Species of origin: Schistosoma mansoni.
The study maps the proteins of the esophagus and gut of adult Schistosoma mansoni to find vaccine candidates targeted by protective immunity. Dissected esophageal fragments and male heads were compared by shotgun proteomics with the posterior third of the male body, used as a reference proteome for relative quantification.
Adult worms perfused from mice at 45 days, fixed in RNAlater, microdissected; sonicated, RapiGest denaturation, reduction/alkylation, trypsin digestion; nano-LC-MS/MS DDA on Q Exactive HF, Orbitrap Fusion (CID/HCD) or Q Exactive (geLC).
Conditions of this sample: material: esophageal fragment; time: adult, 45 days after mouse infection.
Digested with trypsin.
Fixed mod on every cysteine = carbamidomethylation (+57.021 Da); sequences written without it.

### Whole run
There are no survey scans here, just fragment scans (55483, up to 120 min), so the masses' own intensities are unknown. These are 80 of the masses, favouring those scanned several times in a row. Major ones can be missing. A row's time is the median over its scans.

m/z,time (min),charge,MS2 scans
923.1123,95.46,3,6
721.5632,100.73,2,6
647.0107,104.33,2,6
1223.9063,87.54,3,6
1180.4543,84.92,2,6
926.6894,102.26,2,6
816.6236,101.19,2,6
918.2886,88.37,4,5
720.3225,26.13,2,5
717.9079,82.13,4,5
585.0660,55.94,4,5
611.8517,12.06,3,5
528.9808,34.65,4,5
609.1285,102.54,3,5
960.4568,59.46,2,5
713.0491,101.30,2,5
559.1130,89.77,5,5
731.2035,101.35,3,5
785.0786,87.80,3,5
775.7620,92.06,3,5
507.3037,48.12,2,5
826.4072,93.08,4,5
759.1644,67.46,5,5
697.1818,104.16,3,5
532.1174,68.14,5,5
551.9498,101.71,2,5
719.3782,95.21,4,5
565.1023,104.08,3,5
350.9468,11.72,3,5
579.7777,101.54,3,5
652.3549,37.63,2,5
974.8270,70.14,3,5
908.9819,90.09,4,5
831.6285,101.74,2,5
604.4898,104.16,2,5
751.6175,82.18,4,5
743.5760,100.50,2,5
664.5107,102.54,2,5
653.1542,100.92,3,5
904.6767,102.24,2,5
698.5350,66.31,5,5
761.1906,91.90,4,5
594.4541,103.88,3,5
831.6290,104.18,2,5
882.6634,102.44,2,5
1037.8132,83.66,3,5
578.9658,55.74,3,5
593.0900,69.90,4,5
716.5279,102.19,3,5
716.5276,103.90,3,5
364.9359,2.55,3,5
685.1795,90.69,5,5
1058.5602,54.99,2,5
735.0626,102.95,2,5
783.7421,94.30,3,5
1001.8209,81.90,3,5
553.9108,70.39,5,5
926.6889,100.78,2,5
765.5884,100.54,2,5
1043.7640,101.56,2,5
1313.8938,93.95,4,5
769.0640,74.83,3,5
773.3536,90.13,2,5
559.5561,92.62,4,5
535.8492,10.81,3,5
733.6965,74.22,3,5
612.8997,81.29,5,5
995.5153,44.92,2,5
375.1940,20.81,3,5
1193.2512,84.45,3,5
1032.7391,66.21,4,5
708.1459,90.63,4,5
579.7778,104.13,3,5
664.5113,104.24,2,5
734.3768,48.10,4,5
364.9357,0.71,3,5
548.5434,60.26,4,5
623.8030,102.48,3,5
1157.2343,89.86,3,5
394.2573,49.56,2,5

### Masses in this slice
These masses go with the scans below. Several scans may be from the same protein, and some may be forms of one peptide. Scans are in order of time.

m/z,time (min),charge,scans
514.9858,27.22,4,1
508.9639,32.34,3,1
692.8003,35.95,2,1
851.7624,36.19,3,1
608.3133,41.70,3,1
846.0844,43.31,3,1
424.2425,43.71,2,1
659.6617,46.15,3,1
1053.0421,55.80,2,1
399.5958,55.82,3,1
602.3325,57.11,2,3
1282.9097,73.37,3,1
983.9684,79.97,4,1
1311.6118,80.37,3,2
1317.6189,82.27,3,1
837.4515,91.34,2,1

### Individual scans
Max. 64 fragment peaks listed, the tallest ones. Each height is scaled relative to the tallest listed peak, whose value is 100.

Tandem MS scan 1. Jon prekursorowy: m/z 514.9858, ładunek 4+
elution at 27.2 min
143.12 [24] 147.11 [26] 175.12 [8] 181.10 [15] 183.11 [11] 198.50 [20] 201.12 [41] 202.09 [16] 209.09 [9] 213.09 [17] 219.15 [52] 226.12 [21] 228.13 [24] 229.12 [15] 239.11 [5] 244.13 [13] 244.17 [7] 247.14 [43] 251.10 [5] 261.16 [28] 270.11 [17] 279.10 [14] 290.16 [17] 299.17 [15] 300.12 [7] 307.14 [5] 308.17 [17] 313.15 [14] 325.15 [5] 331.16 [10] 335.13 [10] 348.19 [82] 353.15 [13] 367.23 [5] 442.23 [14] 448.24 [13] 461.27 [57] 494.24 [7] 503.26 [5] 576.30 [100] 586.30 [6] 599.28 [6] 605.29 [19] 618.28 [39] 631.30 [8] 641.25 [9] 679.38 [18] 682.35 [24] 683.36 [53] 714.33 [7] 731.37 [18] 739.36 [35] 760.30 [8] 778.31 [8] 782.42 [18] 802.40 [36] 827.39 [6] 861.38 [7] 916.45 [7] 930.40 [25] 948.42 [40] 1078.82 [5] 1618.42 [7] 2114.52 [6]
Proposed sequence: GLHGEHTESPDGTYDISNK
Certainty: 0.75
Interpreted peaks: 143.12 is a(2) | 147.11 is y(1) | 183.11 is int(IS-H2O) | 201.12 is int(IS) | 213.09 is int(PD) | 229.12 is int(DI) | 239.11 is int(HT) | 244.13 is y(2)-NH3 | 251.10 is int(YD-CO) | 261.16 is y(2) | 270.11 is int(PDG) | 279.10 is int(YD) | 290.16 is b(3)-H2O | 300.12 is int(SPD) | 308.17 is b(3) | 331.16 is y(3)-NH3 | 348.19 is y(3) | 461.27 is y(4) | 494.24 is b(5) | 576.30 is y(5) | 631.30 is b(6) | 714.33 is b(7)-H2O | 739.36 is y(6) | 861.38 is b(8) | 930.40 is b(9)-H2O | 948.42 is b(9)

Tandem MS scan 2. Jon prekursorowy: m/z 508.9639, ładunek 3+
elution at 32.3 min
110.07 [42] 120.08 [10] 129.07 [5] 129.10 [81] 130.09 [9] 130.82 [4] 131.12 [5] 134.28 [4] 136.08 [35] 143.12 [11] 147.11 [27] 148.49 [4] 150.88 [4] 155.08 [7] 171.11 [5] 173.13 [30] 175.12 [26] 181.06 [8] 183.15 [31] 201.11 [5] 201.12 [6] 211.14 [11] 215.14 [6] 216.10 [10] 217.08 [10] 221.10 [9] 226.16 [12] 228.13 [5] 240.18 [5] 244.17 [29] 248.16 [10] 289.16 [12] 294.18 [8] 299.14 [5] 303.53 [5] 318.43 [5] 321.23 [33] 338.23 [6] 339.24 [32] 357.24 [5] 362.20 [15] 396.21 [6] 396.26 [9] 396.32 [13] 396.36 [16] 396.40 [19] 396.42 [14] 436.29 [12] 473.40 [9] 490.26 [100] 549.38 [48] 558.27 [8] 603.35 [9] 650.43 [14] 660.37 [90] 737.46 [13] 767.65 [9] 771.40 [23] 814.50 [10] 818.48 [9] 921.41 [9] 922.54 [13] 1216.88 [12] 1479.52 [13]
Proposed sequence: KPIPITSQGLGANTK
Certainty: 0.99
Interpreted peaks: 129.07 is int(GA) | 129.10 is y(1)-H2O | 130.09 is y(1)-NH3 | 143.12 is int(GL-CO) | 147.11 is y(1) | 171.11 is int(GL) | 183.15 is int(PI-CO) | 211.14 is int(PI) | 215.14 is int(IT) | 216.10 is int(SQ) | 226.16 is b(2) | 228.13 is int(GLG) | 248.16 is y(2) | 321.23 is b(3)-H2O | 339.24 is b(3) | 362.20 is y(3) | 436.29 is b(4) | 490.26 is y(5) | 549.38 is b(5) | 603.35 is y(6) | 650.43 is b(6) | 660.37 is y(7) | 737.46 is b(7) | 771.40 is y(8)-NH3 | 922.54 is b(9)

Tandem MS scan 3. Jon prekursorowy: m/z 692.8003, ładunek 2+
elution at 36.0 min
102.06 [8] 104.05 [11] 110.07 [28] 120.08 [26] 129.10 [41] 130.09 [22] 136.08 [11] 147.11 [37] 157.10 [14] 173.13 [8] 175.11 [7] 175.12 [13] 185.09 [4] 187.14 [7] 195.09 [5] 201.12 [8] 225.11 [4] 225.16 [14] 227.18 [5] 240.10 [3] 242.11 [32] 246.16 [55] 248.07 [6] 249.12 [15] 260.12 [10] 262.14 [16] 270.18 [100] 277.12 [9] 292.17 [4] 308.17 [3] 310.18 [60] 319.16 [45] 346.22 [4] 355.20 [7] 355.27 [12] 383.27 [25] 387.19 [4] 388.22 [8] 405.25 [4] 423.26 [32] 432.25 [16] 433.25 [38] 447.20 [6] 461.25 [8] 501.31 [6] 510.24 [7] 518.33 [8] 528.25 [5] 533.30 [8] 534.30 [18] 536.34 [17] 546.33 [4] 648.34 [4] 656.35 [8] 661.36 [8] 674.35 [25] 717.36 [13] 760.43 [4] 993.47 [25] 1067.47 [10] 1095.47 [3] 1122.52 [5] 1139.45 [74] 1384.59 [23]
Proposed sequence: TTSSMCPDNMIK
Certainty: 0.50
Interpreted peaks: 104.05 is imm(M) | 129.10 is y(1)-H2O | 130.09 is y(1)-NH3 | 147.11 is y(1) | 175.11 is a(2) | 185.09 is b(2)-H2O | 262.14 is a(3) | 717.36 is y(6) | 1095.47 is y(9) | 1384.59 is precursor

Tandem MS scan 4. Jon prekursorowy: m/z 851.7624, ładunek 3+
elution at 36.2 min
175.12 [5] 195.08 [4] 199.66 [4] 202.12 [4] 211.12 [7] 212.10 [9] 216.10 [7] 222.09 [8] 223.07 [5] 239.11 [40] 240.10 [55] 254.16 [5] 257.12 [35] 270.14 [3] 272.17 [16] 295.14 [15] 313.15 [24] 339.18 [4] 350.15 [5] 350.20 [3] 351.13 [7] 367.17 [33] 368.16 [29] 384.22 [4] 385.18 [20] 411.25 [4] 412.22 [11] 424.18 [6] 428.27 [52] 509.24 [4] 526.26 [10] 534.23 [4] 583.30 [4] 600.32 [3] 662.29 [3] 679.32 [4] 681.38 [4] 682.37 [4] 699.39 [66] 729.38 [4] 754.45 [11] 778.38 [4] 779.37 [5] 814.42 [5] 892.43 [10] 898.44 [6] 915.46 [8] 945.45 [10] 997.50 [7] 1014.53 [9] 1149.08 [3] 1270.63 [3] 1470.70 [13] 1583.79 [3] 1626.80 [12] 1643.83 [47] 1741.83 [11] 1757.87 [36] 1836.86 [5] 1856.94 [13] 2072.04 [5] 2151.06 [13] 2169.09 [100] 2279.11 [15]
Proposed sequence: QQQPSQVNPTGTSSVVTDVGDRPR
Certainty: 0.99
Interpreted peaks: 175.12 is y(1) | 212.10 is int(NP) | 216.10 is int(SQ) | 239.11 is b(2)-H2O | 240.10 is b(2)-NH3 | 254.16 is y(2)-H2O | 257.12 is b(2) | 272.17 is y(2) | 295.14 is int(QPS-H2O) | 313.15 is int(QPS) | 350.20 is y(6)++ | 367.17 is b(3)-H2O | 368.16 is b(3)-NH3 | 385.18 is b(3) | 411.25 is y(3)-NH3 | 412.22 is int(PSQV) | 428.27 is y(3) | 526.26 is int(PSQVN) | 583.30 is y(5)-NH3 | 600.32 is y(5) | 679.32 is b(6)-H2O | 681.38 is y(6)-H2O | 682.37 is y(6)-NH3 | 699.39 is y(6) | 778.38 is b(7)-H2O | 779.37 is b(7)-NH3 | 814.42 is y(7) | 892.43 is b(8)-H2O | 898.44 is y(8)-NH3 | 915.46 is y(8) | 997.50 is y(9)-NH3 | 1014.53 is y(9) | 1149.08 is y(22)++ | 1270.63 is y(12)-NH3 | 1626.80 is y(16)-NH3 | 1643.83 is y(16) | 1757.87 is y(17) | 1836.86 is b(18)-H2O | 1856.94 is y(18) | 2072.04 is y(20) | 2169.09 is y(21)

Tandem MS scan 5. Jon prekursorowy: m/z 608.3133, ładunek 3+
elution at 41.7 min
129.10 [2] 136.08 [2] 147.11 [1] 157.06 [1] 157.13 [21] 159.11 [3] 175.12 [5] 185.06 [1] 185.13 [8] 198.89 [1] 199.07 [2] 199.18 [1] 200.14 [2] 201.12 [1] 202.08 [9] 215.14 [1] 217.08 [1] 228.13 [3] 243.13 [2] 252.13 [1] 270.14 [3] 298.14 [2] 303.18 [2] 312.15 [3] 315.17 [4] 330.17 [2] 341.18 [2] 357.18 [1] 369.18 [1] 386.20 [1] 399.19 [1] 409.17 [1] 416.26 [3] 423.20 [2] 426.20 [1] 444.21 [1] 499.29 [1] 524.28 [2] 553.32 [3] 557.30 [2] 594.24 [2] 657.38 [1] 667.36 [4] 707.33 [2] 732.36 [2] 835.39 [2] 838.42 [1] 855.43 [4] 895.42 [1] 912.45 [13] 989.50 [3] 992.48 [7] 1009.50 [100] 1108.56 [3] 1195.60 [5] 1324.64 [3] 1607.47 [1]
Proposed sequence: AISNLESVPGGMNHLQR
Certainty: 0.99
Interpreted peaks: 157.13 is a(2) | 175.12 is y(1) | 185.13 is b(2) | 199.07 is int(ES-H2O) | 200.14 is int(NL-CO) | 201.12 is int(IS) | 202.08 is int(SN) | 215.14 is int(LE-CO) | 217.08 is int(ES) | 228.13 is int(NL) | 243.13 is int(LE) | 303.18 is y(2) | 312.15 is int(LES-H2O) | 315.17 is int(ISN) | 330.17 is int(LES) | 341.18 is int(SVPG) | 357.18 is int(NLE) | 369.18 is b(4)-NH3 | 386.20 is b(4) | 416.26 is y(3) | 444.21 is int(SNLE) | 499.29 is b(5) | 553.32 is y(4) | 594.24 is int(PGGMNH) | 667.36 is y(5) | 855.43 is y(7) | 895.42 is y(8)-NH3 | 912.45 is y(8) | 992.48 is y(9)-NH3 | 1009.50 is y(9) | 1108.56 is y(10) | 1195.60 is y(11) | 1324.64 is y(12)

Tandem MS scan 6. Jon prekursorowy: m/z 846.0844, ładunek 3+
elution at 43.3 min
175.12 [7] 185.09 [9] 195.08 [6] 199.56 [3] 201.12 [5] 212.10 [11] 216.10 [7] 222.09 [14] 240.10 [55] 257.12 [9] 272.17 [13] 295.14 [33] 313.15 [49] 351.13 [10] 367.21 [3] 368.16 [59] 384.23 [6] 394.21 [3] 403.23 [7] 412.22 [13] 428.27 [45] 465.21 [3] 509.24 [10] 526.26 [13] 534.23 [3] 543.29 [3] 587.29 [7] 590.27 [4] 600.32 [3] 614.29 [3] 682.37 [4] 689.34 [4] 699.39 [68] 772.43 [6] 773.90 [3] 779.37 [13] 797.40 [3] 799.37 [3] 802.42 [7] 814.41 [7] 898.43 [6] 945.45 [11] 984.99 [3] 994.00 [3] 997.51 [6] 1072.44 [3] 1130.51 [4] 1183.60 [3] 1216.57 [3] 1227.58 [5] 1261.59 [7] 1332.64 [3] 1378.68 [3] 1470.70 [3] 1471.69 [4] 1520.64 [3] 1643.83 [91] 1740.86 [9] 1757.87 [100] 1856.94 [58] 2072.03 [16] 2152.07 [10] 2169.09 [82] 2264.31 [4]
Compared with scan 4, the neutral mass is about 17.03 Da lighter. Shared peaks include that scan's y(5), y(6), y(7), y(16), y(17), y(18), y(20) and y(21). Shifted by that mass: that scan's b(2) to 240.10, b(3) to 368.16.
Proposed sequence: (pyro)-QQQPSQVNPTGTSSVVTDVGDRPR
Certainty: 0.99
Interpreted peaks: 175.12 is y(1) | 185.09 is int(PS) | 201.12 is int(VT) | 212.10 is a(2) | 216.10 is int(SQ) | 222.09 is b(2)-H2O | 240.10 is b(2) | 257.12 is int(QQ) | 272.17 is y(2) | 295.14 is int(QPS-H2O) | 313.15 is int(QPS) | 351.13 is b(3)-NH3 | 368.16 is b(3) | 412.22 is int(PSQV) | 428.27 is y(3) | 465.21 is b(4) | 526.26 is int(PSQVN) | 534.23 is b(5)-H2O | 600.32 is y(5) | 682.37 is y(6)-NH3 | 699.39 is y(6) | 773.90 is y(15)++ | 779.37 is b(7) | 797.40 is y(7)-NH3 | 814.41 is y(7) | 898.43 is y(8)-NH3 | 997.51 is y(9)-NH3 | 1130.51 is b(11)-H2O | 1183.60 is y(11)-NH3 | 1643.83 is y(16) | 1740.86 is y(17)-NH3 | 1757.87 is y(17) | 1856.94 is y(18) | 2072.03 is y(20) | 2152.07 is y(21)-NH3 | 2169.09 is y(21)

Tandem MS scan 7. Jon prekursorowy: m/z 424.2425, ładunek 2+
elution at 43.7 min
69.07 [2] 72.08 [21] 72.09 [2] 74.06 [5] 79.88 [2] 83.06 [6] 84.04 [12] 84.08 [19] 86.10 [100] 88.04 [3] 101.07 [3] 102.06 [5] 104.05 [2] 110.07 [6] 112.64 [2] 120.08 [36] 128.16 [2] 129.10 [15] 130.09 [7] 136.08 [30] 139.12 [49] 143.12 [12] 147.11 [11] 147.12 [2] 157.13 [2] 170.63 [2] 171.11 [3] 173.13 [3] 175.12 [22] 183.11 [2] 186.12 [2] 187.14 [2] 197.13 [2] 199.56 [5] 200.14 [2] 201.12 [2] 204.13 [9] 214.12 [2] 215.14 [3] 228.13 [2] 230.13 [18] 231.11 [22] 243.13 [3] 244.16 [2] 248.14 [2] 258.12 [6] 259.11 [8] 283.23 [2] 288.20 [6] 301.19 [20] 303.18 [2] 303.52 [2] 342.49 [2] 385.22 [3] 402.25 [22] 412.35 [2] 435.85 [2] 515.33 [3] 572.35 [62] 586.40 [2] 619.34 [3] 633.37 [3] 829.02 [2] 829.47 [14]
Proposed sequence: QFGLNIR
Certainty: 0.99
Interpreted peaks: 84.04 is imm(Q-NH3) | 86.10 is imm(L/I) | 101.07 is a(1) | 120.08 is imm(F) | 143.12 is int(GL-CO) | 171.11 is int(GL) | 175.12 is y(1) | 200.14 is int(LN-CO) | 228.13 is int(LN) | 248.14 is a(2) | 258.12 is b(2)-H2O | 259.11 is b(2)-NH3 | 288.20 is y(2) | 385.22 is y(3)-NH3 | 402.25 is y(3) | 515.33 is y(4) | 572.35 is y(5)

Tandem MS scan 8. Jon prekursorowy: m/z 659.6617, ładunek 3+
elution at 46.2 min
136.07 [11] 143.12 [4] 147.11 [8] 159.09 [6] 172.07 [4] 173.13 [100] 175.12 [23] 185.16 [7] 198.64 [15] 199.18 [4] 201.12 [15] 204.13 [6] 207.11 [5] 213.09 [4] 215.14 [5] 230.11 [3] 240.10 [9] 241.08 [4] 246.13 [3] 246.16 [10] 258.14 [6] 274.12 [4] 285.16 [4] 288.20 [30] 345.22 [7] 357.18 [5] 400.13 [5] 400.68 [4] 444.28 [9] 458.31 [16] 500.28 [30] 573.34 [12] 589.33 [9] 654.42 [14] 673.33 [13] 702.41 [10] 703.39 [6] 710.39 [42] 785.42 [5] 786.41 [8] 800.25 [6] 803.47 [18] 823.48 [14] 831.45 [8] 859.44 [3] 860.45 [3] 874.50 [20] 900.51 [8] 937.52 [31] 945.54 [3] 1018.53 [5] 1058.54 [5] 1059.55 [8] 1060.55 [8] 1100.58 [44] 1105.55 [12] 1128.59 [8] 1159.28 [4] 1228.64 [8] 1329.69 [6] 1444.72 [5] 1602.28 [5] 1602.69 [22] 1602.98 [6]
Proposed sequence: SIGSSTDTQYNIHDLVAR
Certainty: 0.99
Interpreted peaks: 173.13 is a(2) | 175.12 is y(1) | 201.12 is b(2) | 230.11 is int(TQ) | 246.16 is y(2) | 258.14 is b(3) | 345.22 is y(3) | 458.31 is y(4) | 573.34 is y(5) | 710.39 is y(6) | 823.48 is y(7) | 937.52 is y(8) | 1100.58 is y(9) | 1228.64 is y(10) | 1329.69 is y(11) | 1444.72 is y(12)

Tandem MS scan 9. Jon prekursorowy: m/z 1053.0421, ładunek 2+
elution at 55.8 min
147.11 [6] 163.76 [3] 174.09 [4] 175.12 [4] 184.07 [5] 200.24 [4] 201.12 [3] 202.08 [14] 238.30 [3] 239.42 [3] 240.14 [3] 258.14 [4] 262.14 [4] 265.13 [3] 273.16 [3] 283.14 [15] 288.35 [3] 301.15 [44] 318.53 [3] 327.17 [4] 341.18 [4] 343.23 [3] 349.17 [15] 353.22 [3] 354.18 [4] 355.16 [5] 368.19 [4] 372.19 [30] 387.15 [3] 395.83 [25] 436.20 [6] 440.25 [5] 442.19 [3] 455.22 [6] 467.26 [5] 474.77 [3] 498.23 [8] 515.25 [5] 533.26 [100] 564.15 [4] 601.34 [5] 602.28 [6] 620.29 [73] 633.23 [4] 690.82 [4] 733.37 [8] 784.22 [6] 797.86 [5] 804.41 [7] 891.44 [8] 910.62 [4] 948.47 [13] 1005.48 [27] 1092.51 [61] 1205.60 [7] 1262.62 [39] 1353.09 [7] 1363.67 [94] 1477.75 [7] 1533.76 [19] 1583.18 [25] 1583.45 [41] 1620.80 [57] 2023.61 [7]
Proposed sequence: NSVALSGITGLSGGSALSPSSDK
Certainty: 0.99
Interpreted peaks: 147.11 is y(1) | 174.09 is a(2) | 184.07 is b(2)-H2O | 201.12 is int(LS) | 202.08 is b(2) | 240.14 is int(SVA-H2O) | 258.14 is int(SVA) | 262.14 is y(2) | 273.16 is a(3) | 283.14 is b(3)-H2O | 301.15 is b(3) | 349.17 is y(3) | 354.18 is b(4)-H2O | 355.16 is b(4)-NH3 | 372.19 is b(4) | 387.15 is int(PSSD) | 436.20 is y(4) | 467.26 is b(5)-H2O | 515.25 is y(5)-H2O | 533.26 is y(5) | 602.28 is y(6)-H2O | 620.29 is y(6) | 733.37 is y(7) | 804.41 is y(8) | 891.44 is y(9) | 948.47 is y(10) | 1005.48 is y(11) | 1092.51 is y(12) | 1205.60 is y(13) | 1262.62 is y(14) | 1363.67 is y(15) | 1533.76 is y(17) | 1620.80 is y(18)

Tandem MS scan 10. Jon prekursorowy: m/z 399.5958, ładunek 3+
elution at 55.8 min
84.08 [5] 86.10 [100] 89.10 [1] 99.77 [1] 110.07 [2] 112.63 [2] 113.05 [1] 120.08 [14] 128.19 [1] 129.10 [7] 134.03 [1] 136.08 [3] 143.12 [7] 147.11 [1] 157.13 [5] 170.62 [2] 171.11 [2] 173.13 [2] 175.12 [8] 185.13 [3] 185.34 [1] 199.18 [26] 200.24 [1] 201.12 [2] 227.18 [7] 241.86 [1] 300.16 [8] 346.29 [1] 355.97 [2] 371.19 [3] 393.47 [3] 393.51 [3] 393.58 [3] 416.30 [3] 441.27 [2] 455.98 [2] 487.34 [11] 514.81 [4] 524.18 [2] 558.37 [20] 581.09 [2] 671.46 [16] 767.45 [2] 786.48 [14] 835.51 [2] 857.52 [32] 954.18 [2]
Proposed sequence: LLIADLAALKR
Certainty: 0.99
Interpreted peaks: 84.08 is imm(K-NH3) | 86.10 is imm(L/I) | 157.13 is int(IA-CO) | 175.12 is y(1) | 185.13 is int(IA) | 199.18 is a(2) | 227.18 is b(2) | 300.16 is int(IAD) | 371.19 is int(ADLA) | 416.30 is y(3) | 487.34 is y(4) | 558.37 is y(5) | 671.46 is y(6) | 786.48 is y(7) | 857.52 is y(8)

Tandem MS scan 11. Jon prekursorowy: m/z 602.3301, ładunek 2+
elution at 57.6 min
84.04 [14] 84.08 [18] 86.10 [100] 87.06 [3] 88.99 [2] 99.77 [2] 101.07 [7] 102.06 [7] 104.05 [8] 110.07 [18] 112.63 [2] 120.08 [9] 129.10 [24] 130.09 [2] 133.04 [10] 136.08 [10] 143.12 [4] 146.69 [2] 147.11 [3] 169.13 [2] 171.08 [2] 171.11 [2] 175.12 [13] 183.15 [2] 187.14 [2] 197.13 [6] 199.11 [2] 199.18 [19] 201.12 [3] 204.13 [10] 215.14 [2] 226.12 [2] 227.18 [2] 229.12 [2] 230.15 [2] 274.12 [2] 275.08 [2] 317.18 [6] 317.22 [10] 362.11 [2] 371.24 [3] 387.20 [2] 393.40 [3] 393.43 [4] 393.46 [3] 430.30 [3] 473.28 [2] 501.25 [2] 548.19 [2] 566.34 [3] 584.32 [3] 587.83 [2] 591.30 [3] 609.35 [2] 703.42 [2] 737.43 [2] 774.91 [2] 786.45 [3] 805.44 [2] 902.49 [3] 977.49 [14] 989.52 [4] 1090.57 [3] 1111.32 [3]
Proposed sequence: LLCNSWILGK
Certainty: 0.99
Interpreted peaks: 84.08 is imm(K-NH3) | 86.10 is imm(L/I) | 87.06 is imm(N) | 129.10 is y(1)-H2O | 130.09 is y(1)-NH3 | 133.04 is imm(C(cam)) | 143.12 is int(LG-CO) | 147.11 is y(1) | 171.11 is int(LG) | 199.18 is a(2) | 204.13 is y(2) | 227.18 is b(2) | 274.12 is int(LC) | 275.08 is int(CN) | 317.22 is y(3) | 362.11 is int(CNS) | 387.20 is b(3) | 430.30 is y(4) | 501.25 is b(4) | 548.19 is int(CNSW) | 703.42 is y(6) | 977.49 is y(8) | 1090.57 is y(9)
Probably mixed in: ITSPTLMVWR [z=2] - 175.12 is y(1) | 215.14 is b(2) | 591.30 is y(4) | 805.44 is y(6) | 902.49 is y(7) | 989.52 is y(8)

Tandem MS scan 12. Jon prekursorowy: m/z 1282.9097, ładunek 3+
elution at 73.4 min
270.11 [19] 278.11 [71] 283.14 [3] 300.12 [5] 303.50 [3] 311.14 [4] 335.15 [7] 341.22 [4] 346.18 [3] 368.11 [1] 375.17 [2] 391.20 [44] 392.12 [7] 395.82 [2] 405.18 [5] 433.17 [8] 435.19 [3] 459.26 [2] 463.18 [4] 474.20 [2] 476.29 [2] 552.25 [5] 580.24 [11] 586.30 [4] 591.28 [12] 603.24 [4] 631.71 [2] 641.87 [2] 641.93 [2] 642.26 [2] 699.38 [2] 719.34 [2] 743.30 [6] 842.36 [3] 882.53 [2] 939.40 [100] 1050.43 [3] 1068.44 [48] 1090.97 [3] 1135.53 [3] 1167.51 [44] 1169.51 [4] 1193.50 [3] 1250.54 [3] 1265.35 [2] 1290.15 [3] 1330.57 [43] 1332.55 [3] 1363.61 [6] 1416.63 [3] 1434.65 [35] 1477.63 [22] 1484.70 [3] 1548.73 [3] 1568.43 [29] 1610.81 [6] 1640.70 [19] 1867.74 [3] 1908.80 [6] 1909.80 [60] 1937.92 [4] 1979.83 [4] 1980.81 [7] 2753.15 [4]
Proposed sequence: YNLLPSDYKPFENDGLAPGDYFYVEPYNTECR
Certainty: 0.90
Interpreted peaks: 270.11 is int(PGD) | 278.11 is b(2) | 283.14 is int(YF-CO) | 300.12 is int(PSD) | 311.14 is int(YF) | 335.15 is y(2) | 341.22 is int(NLL) | 375.17 is int(PYN) | 391.20 is b(3) | 433.17 is int(PGDY) | 463.18 is int(PSDY) | 474.20 is int(YFY) | 580.24 is int(PGDYF) | 591.28 is int(PSDYK) | 603.24 is int(PFEND) | 743.30 is int(PGDYFY) | 939.40 is y(7) | 1050.43 is y(8)-H2O | 1068.44 is y(8) | 1167.51 is y(9) | 1330.57 is y(10) | 1477.63 is y(11) | 1640.70 is y(12) | 1909.80 is y(15) | 1937.92 is b(17) | 2753.15 is y(23)

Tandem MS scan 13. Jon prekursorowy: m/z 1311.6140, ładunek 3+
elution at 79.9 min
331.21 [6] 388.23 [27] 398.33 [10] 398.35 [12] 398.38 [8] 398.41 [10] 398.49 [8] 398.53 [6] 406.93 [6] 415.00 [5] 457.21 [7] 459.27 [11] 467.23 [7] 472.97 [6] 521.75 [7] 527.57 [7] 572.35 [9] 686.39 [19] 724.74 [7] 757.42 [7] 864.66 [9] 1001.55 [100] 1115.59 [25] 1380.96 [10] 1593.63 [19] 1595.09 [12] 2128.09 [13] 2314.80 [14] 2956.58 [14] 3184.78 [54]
Proposed sequence: DIQEPIMDAASSIGSSLSGNQSNGNSEQNPFANLAGGVR
Certainty: 0.60
Interpreted peaks: 331.21 is y(3) | 388.23 is y(4) | 457.21 is int(PIMD) | 459.27 is y(5) | 572.35 is y(6) | 686.39 is y(7) | 757.42 is y(8) | 1001.55 is y(10) | 1115.59 is y(11)

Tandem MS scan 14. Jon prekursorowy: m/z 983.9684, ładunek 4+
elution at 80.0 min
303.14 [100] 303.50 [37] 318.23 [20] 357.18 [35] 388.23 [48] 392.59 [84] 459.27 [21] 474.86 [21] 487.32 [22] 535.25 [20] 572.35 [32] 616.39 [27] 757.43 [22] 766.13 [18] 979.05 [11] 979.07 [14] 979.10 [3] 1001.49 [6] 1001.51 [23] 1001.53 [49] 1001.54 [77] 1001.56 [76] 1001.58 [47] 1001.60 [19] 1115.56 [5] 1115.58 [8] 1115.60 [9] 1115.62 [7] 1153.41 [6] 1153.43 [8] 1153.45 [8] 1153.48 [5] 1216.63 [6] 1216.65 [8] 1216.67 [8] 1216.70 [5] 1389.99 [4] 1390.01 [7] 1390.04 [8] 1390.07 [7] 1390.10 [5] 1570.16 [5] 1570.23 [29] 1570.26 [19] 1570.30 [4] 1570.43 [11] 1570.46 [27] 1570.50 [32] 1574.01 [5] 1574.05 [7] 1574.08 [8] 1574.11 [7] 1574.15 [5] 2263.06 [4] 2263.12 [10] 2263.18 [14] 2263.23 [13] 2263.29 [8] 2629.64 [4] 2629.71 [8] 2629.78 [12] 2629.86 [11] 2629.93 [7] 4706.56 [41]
Proposed sequence: DIQEPIMDAASSIGSSLSGNQSNGNSEQNPFANLAGGVR
Certainty: 0.60
Interpreted peaks: 357.18 is b(3) | 388.23 is y(4) | 459.27 is y(5) | 572.35 is y(6) | 757.43 is y(8) | 1001.54 is y(10) | 1115.60 is y(11)

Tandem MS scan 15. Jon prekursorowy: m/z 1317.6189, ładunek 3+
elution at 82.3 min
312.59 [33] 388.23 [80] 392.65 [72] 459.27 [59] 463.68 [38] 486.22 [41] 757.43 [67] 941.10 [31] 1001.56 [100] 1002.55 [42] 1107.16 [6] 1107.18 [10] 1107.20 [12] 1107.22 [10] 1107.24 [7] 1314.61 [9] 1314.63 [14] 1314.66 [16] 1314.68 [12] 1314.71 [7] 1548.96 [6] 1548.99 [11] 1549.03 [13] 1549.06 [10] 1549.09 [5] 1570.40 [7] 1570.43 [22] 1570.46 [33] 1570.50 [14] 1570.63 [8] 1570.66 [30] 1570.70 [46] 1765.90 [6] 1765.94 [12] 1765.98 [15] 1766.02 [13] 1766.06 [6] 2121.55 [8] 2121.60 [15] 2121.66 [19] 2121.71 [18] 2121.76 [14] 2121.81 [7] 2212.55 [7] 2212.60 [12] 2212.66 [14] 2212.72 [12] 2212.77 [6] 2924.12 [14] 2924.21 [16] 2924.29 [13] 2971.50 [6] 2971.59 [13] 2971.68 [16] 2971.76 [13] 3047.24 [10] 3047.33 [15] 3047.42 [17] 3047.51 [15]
Proposed sequence: DIQEPIM(ox)DAASSIGSSLSGNQSNGNSEQNPFANLAGGVR isolated at M+2
Certainty: 0.40
Runners-up: DIQEP(ox)IMDAASSIGSSLSGNQSNGNSEQNPFANLAGGVR isolated at M+2 (confidence 0.10); DIQEPIM(ox)DAASSIGSSLSGNQSN(deam)GNSEQNPFANLAGGVR isolated at M+1 (confidence 0.05)
Interpreted peaks (first sequence): 388.23 is y(4) | 459.27 is y(5) | 486.22 is b(4) | 757.43 is y(8) | 1001.56 is y(10)

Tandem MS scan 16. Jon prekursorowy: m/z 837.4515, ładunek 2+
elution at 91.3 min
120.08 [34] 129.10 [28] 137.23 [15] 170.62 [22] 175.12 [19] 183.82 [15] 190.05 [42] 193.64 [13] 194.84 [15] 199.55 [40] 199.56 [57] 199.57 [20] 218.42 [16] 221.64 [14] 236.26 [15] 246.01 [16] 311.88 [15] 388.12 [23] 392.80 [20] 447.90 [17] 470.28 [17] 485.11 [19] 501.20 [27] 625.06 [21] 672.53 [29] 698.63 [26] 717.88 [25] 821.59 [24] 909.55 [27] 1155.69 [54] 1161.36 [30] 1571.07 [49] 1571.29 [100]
Proposed sequence: (ac)-M(ox)DTIFVNLLSPLPR
Certainty: 0.90
Interpreted peaks: 120.08 is imm(F) | 175.12 is y(1) | 190.05 is b(1) | 388.12 is b(3)-H2O | 501.20 is b(4)-H2O | 909.55 is y(8) | 1155.69 is y(10)

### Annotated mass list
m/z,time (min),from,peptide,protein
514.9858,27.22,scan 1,GLHGEHTESPDGTYDISNK (uncertain),-
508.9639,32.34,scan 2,KPIPITSQGLGANTK,MAP/microtubule affinity-regulating kinase 3 (G4LVH5)
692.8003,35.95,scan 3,TTSSMCPDNMIK (only a guess),"MAP/microtubule affinity-regulating kinase 3 (G4LVH5), if the peptide is right"
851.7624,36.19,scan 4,QQQPSQVNPTGTSSVVTDVGDRPR,"Ubiquilin 1,2, putative (G4M0X2)"
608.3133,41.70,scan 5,AISNLESVPGGMNHLQR,"Ubiquilin 1,2, putative (G4M0X2)"
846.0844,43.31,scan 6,(pyro)-QQQPSQVNPTGTSSVVTDVGDRPR,"Ubiquilin 1,2, putative (G4M0X2)"
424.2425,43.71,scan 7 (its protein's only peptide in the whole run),QFGLNIR,Synapse formation protein (G4VSB8) (rests on one peptide)
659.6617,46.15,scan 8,SIGSSTDTQYNIHDLVAR,Gamma-tubulin complex component (A0A5K4FDB7)
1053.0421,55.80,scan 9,NSVALSGITGLSGGSALSPSSDK,MAP/microtubule affinity-regulating kinase 3 (G4LVH5)
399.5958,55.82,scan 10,LLIADLAALKR,cGMP-dependent protein kinase (A0A3Q0KI04)
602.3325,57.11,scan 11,LLCNSWILGK,Gamma-tubulin complex component (A0A5K4FDB7)
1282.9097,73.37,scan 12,YNLLPSDYKPFENDGLAPGDYFYVEPYNTECR,Putative nadh-ubiquinone oxidoreductase ashi subunit (A0A3Q0KEI5)
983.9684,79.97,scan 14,DIQEPIMDAASSIGSSLSGNQSNGNSEQNPFANLAGGVR (uncertain),"Ubiquilin 1,2, putative (G4M0X2), if the peptide is right"
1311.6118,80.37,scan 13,DIQEPIMDAASSIGSSLSGNQSNGNSEQNPFANLAGGVR (uncertain),"Ubiquilin 1,2, putative (G4M0X2), if the peptide is right"
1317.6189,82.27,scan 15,DIQEPIM(ox)DAASSIGSSLSGNQSNGNSEQNPFANLAGGVR isolated at M+2 (only a guess),"Ubiquilin 1,2, putative (G4M0X2), if the peptide is right"
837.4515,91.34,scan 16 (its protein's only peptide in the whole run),(ac)-M(ox)DTIFVNLLSPLPR,Polyprenal reductase (A0A5K4FEU2) (rests on one peptide)

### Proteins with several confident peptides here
- Scans 2 and 9: 2 peptides of MAP/microtubule affinity-regulating kinase 3 (G4LVH5). These scans cover residues 607-621 and 677-699 of its 1152 residues. Scan 3 may belong here too.
- Scans 4, 5 and 6: 2 peptides of Ubiquilin 1,2, putative (G4M0X2). These scans cover residues 76-99 and 208-224 of its 543 residues. Scans 13, 14 and 15 may belong here too.
- Scans 8 and 11: 2 peptides of Gamma-tubulin complex component (A0A5K4FDB7). These scans cover residues 42-59 and 705-714 of its 992 residues.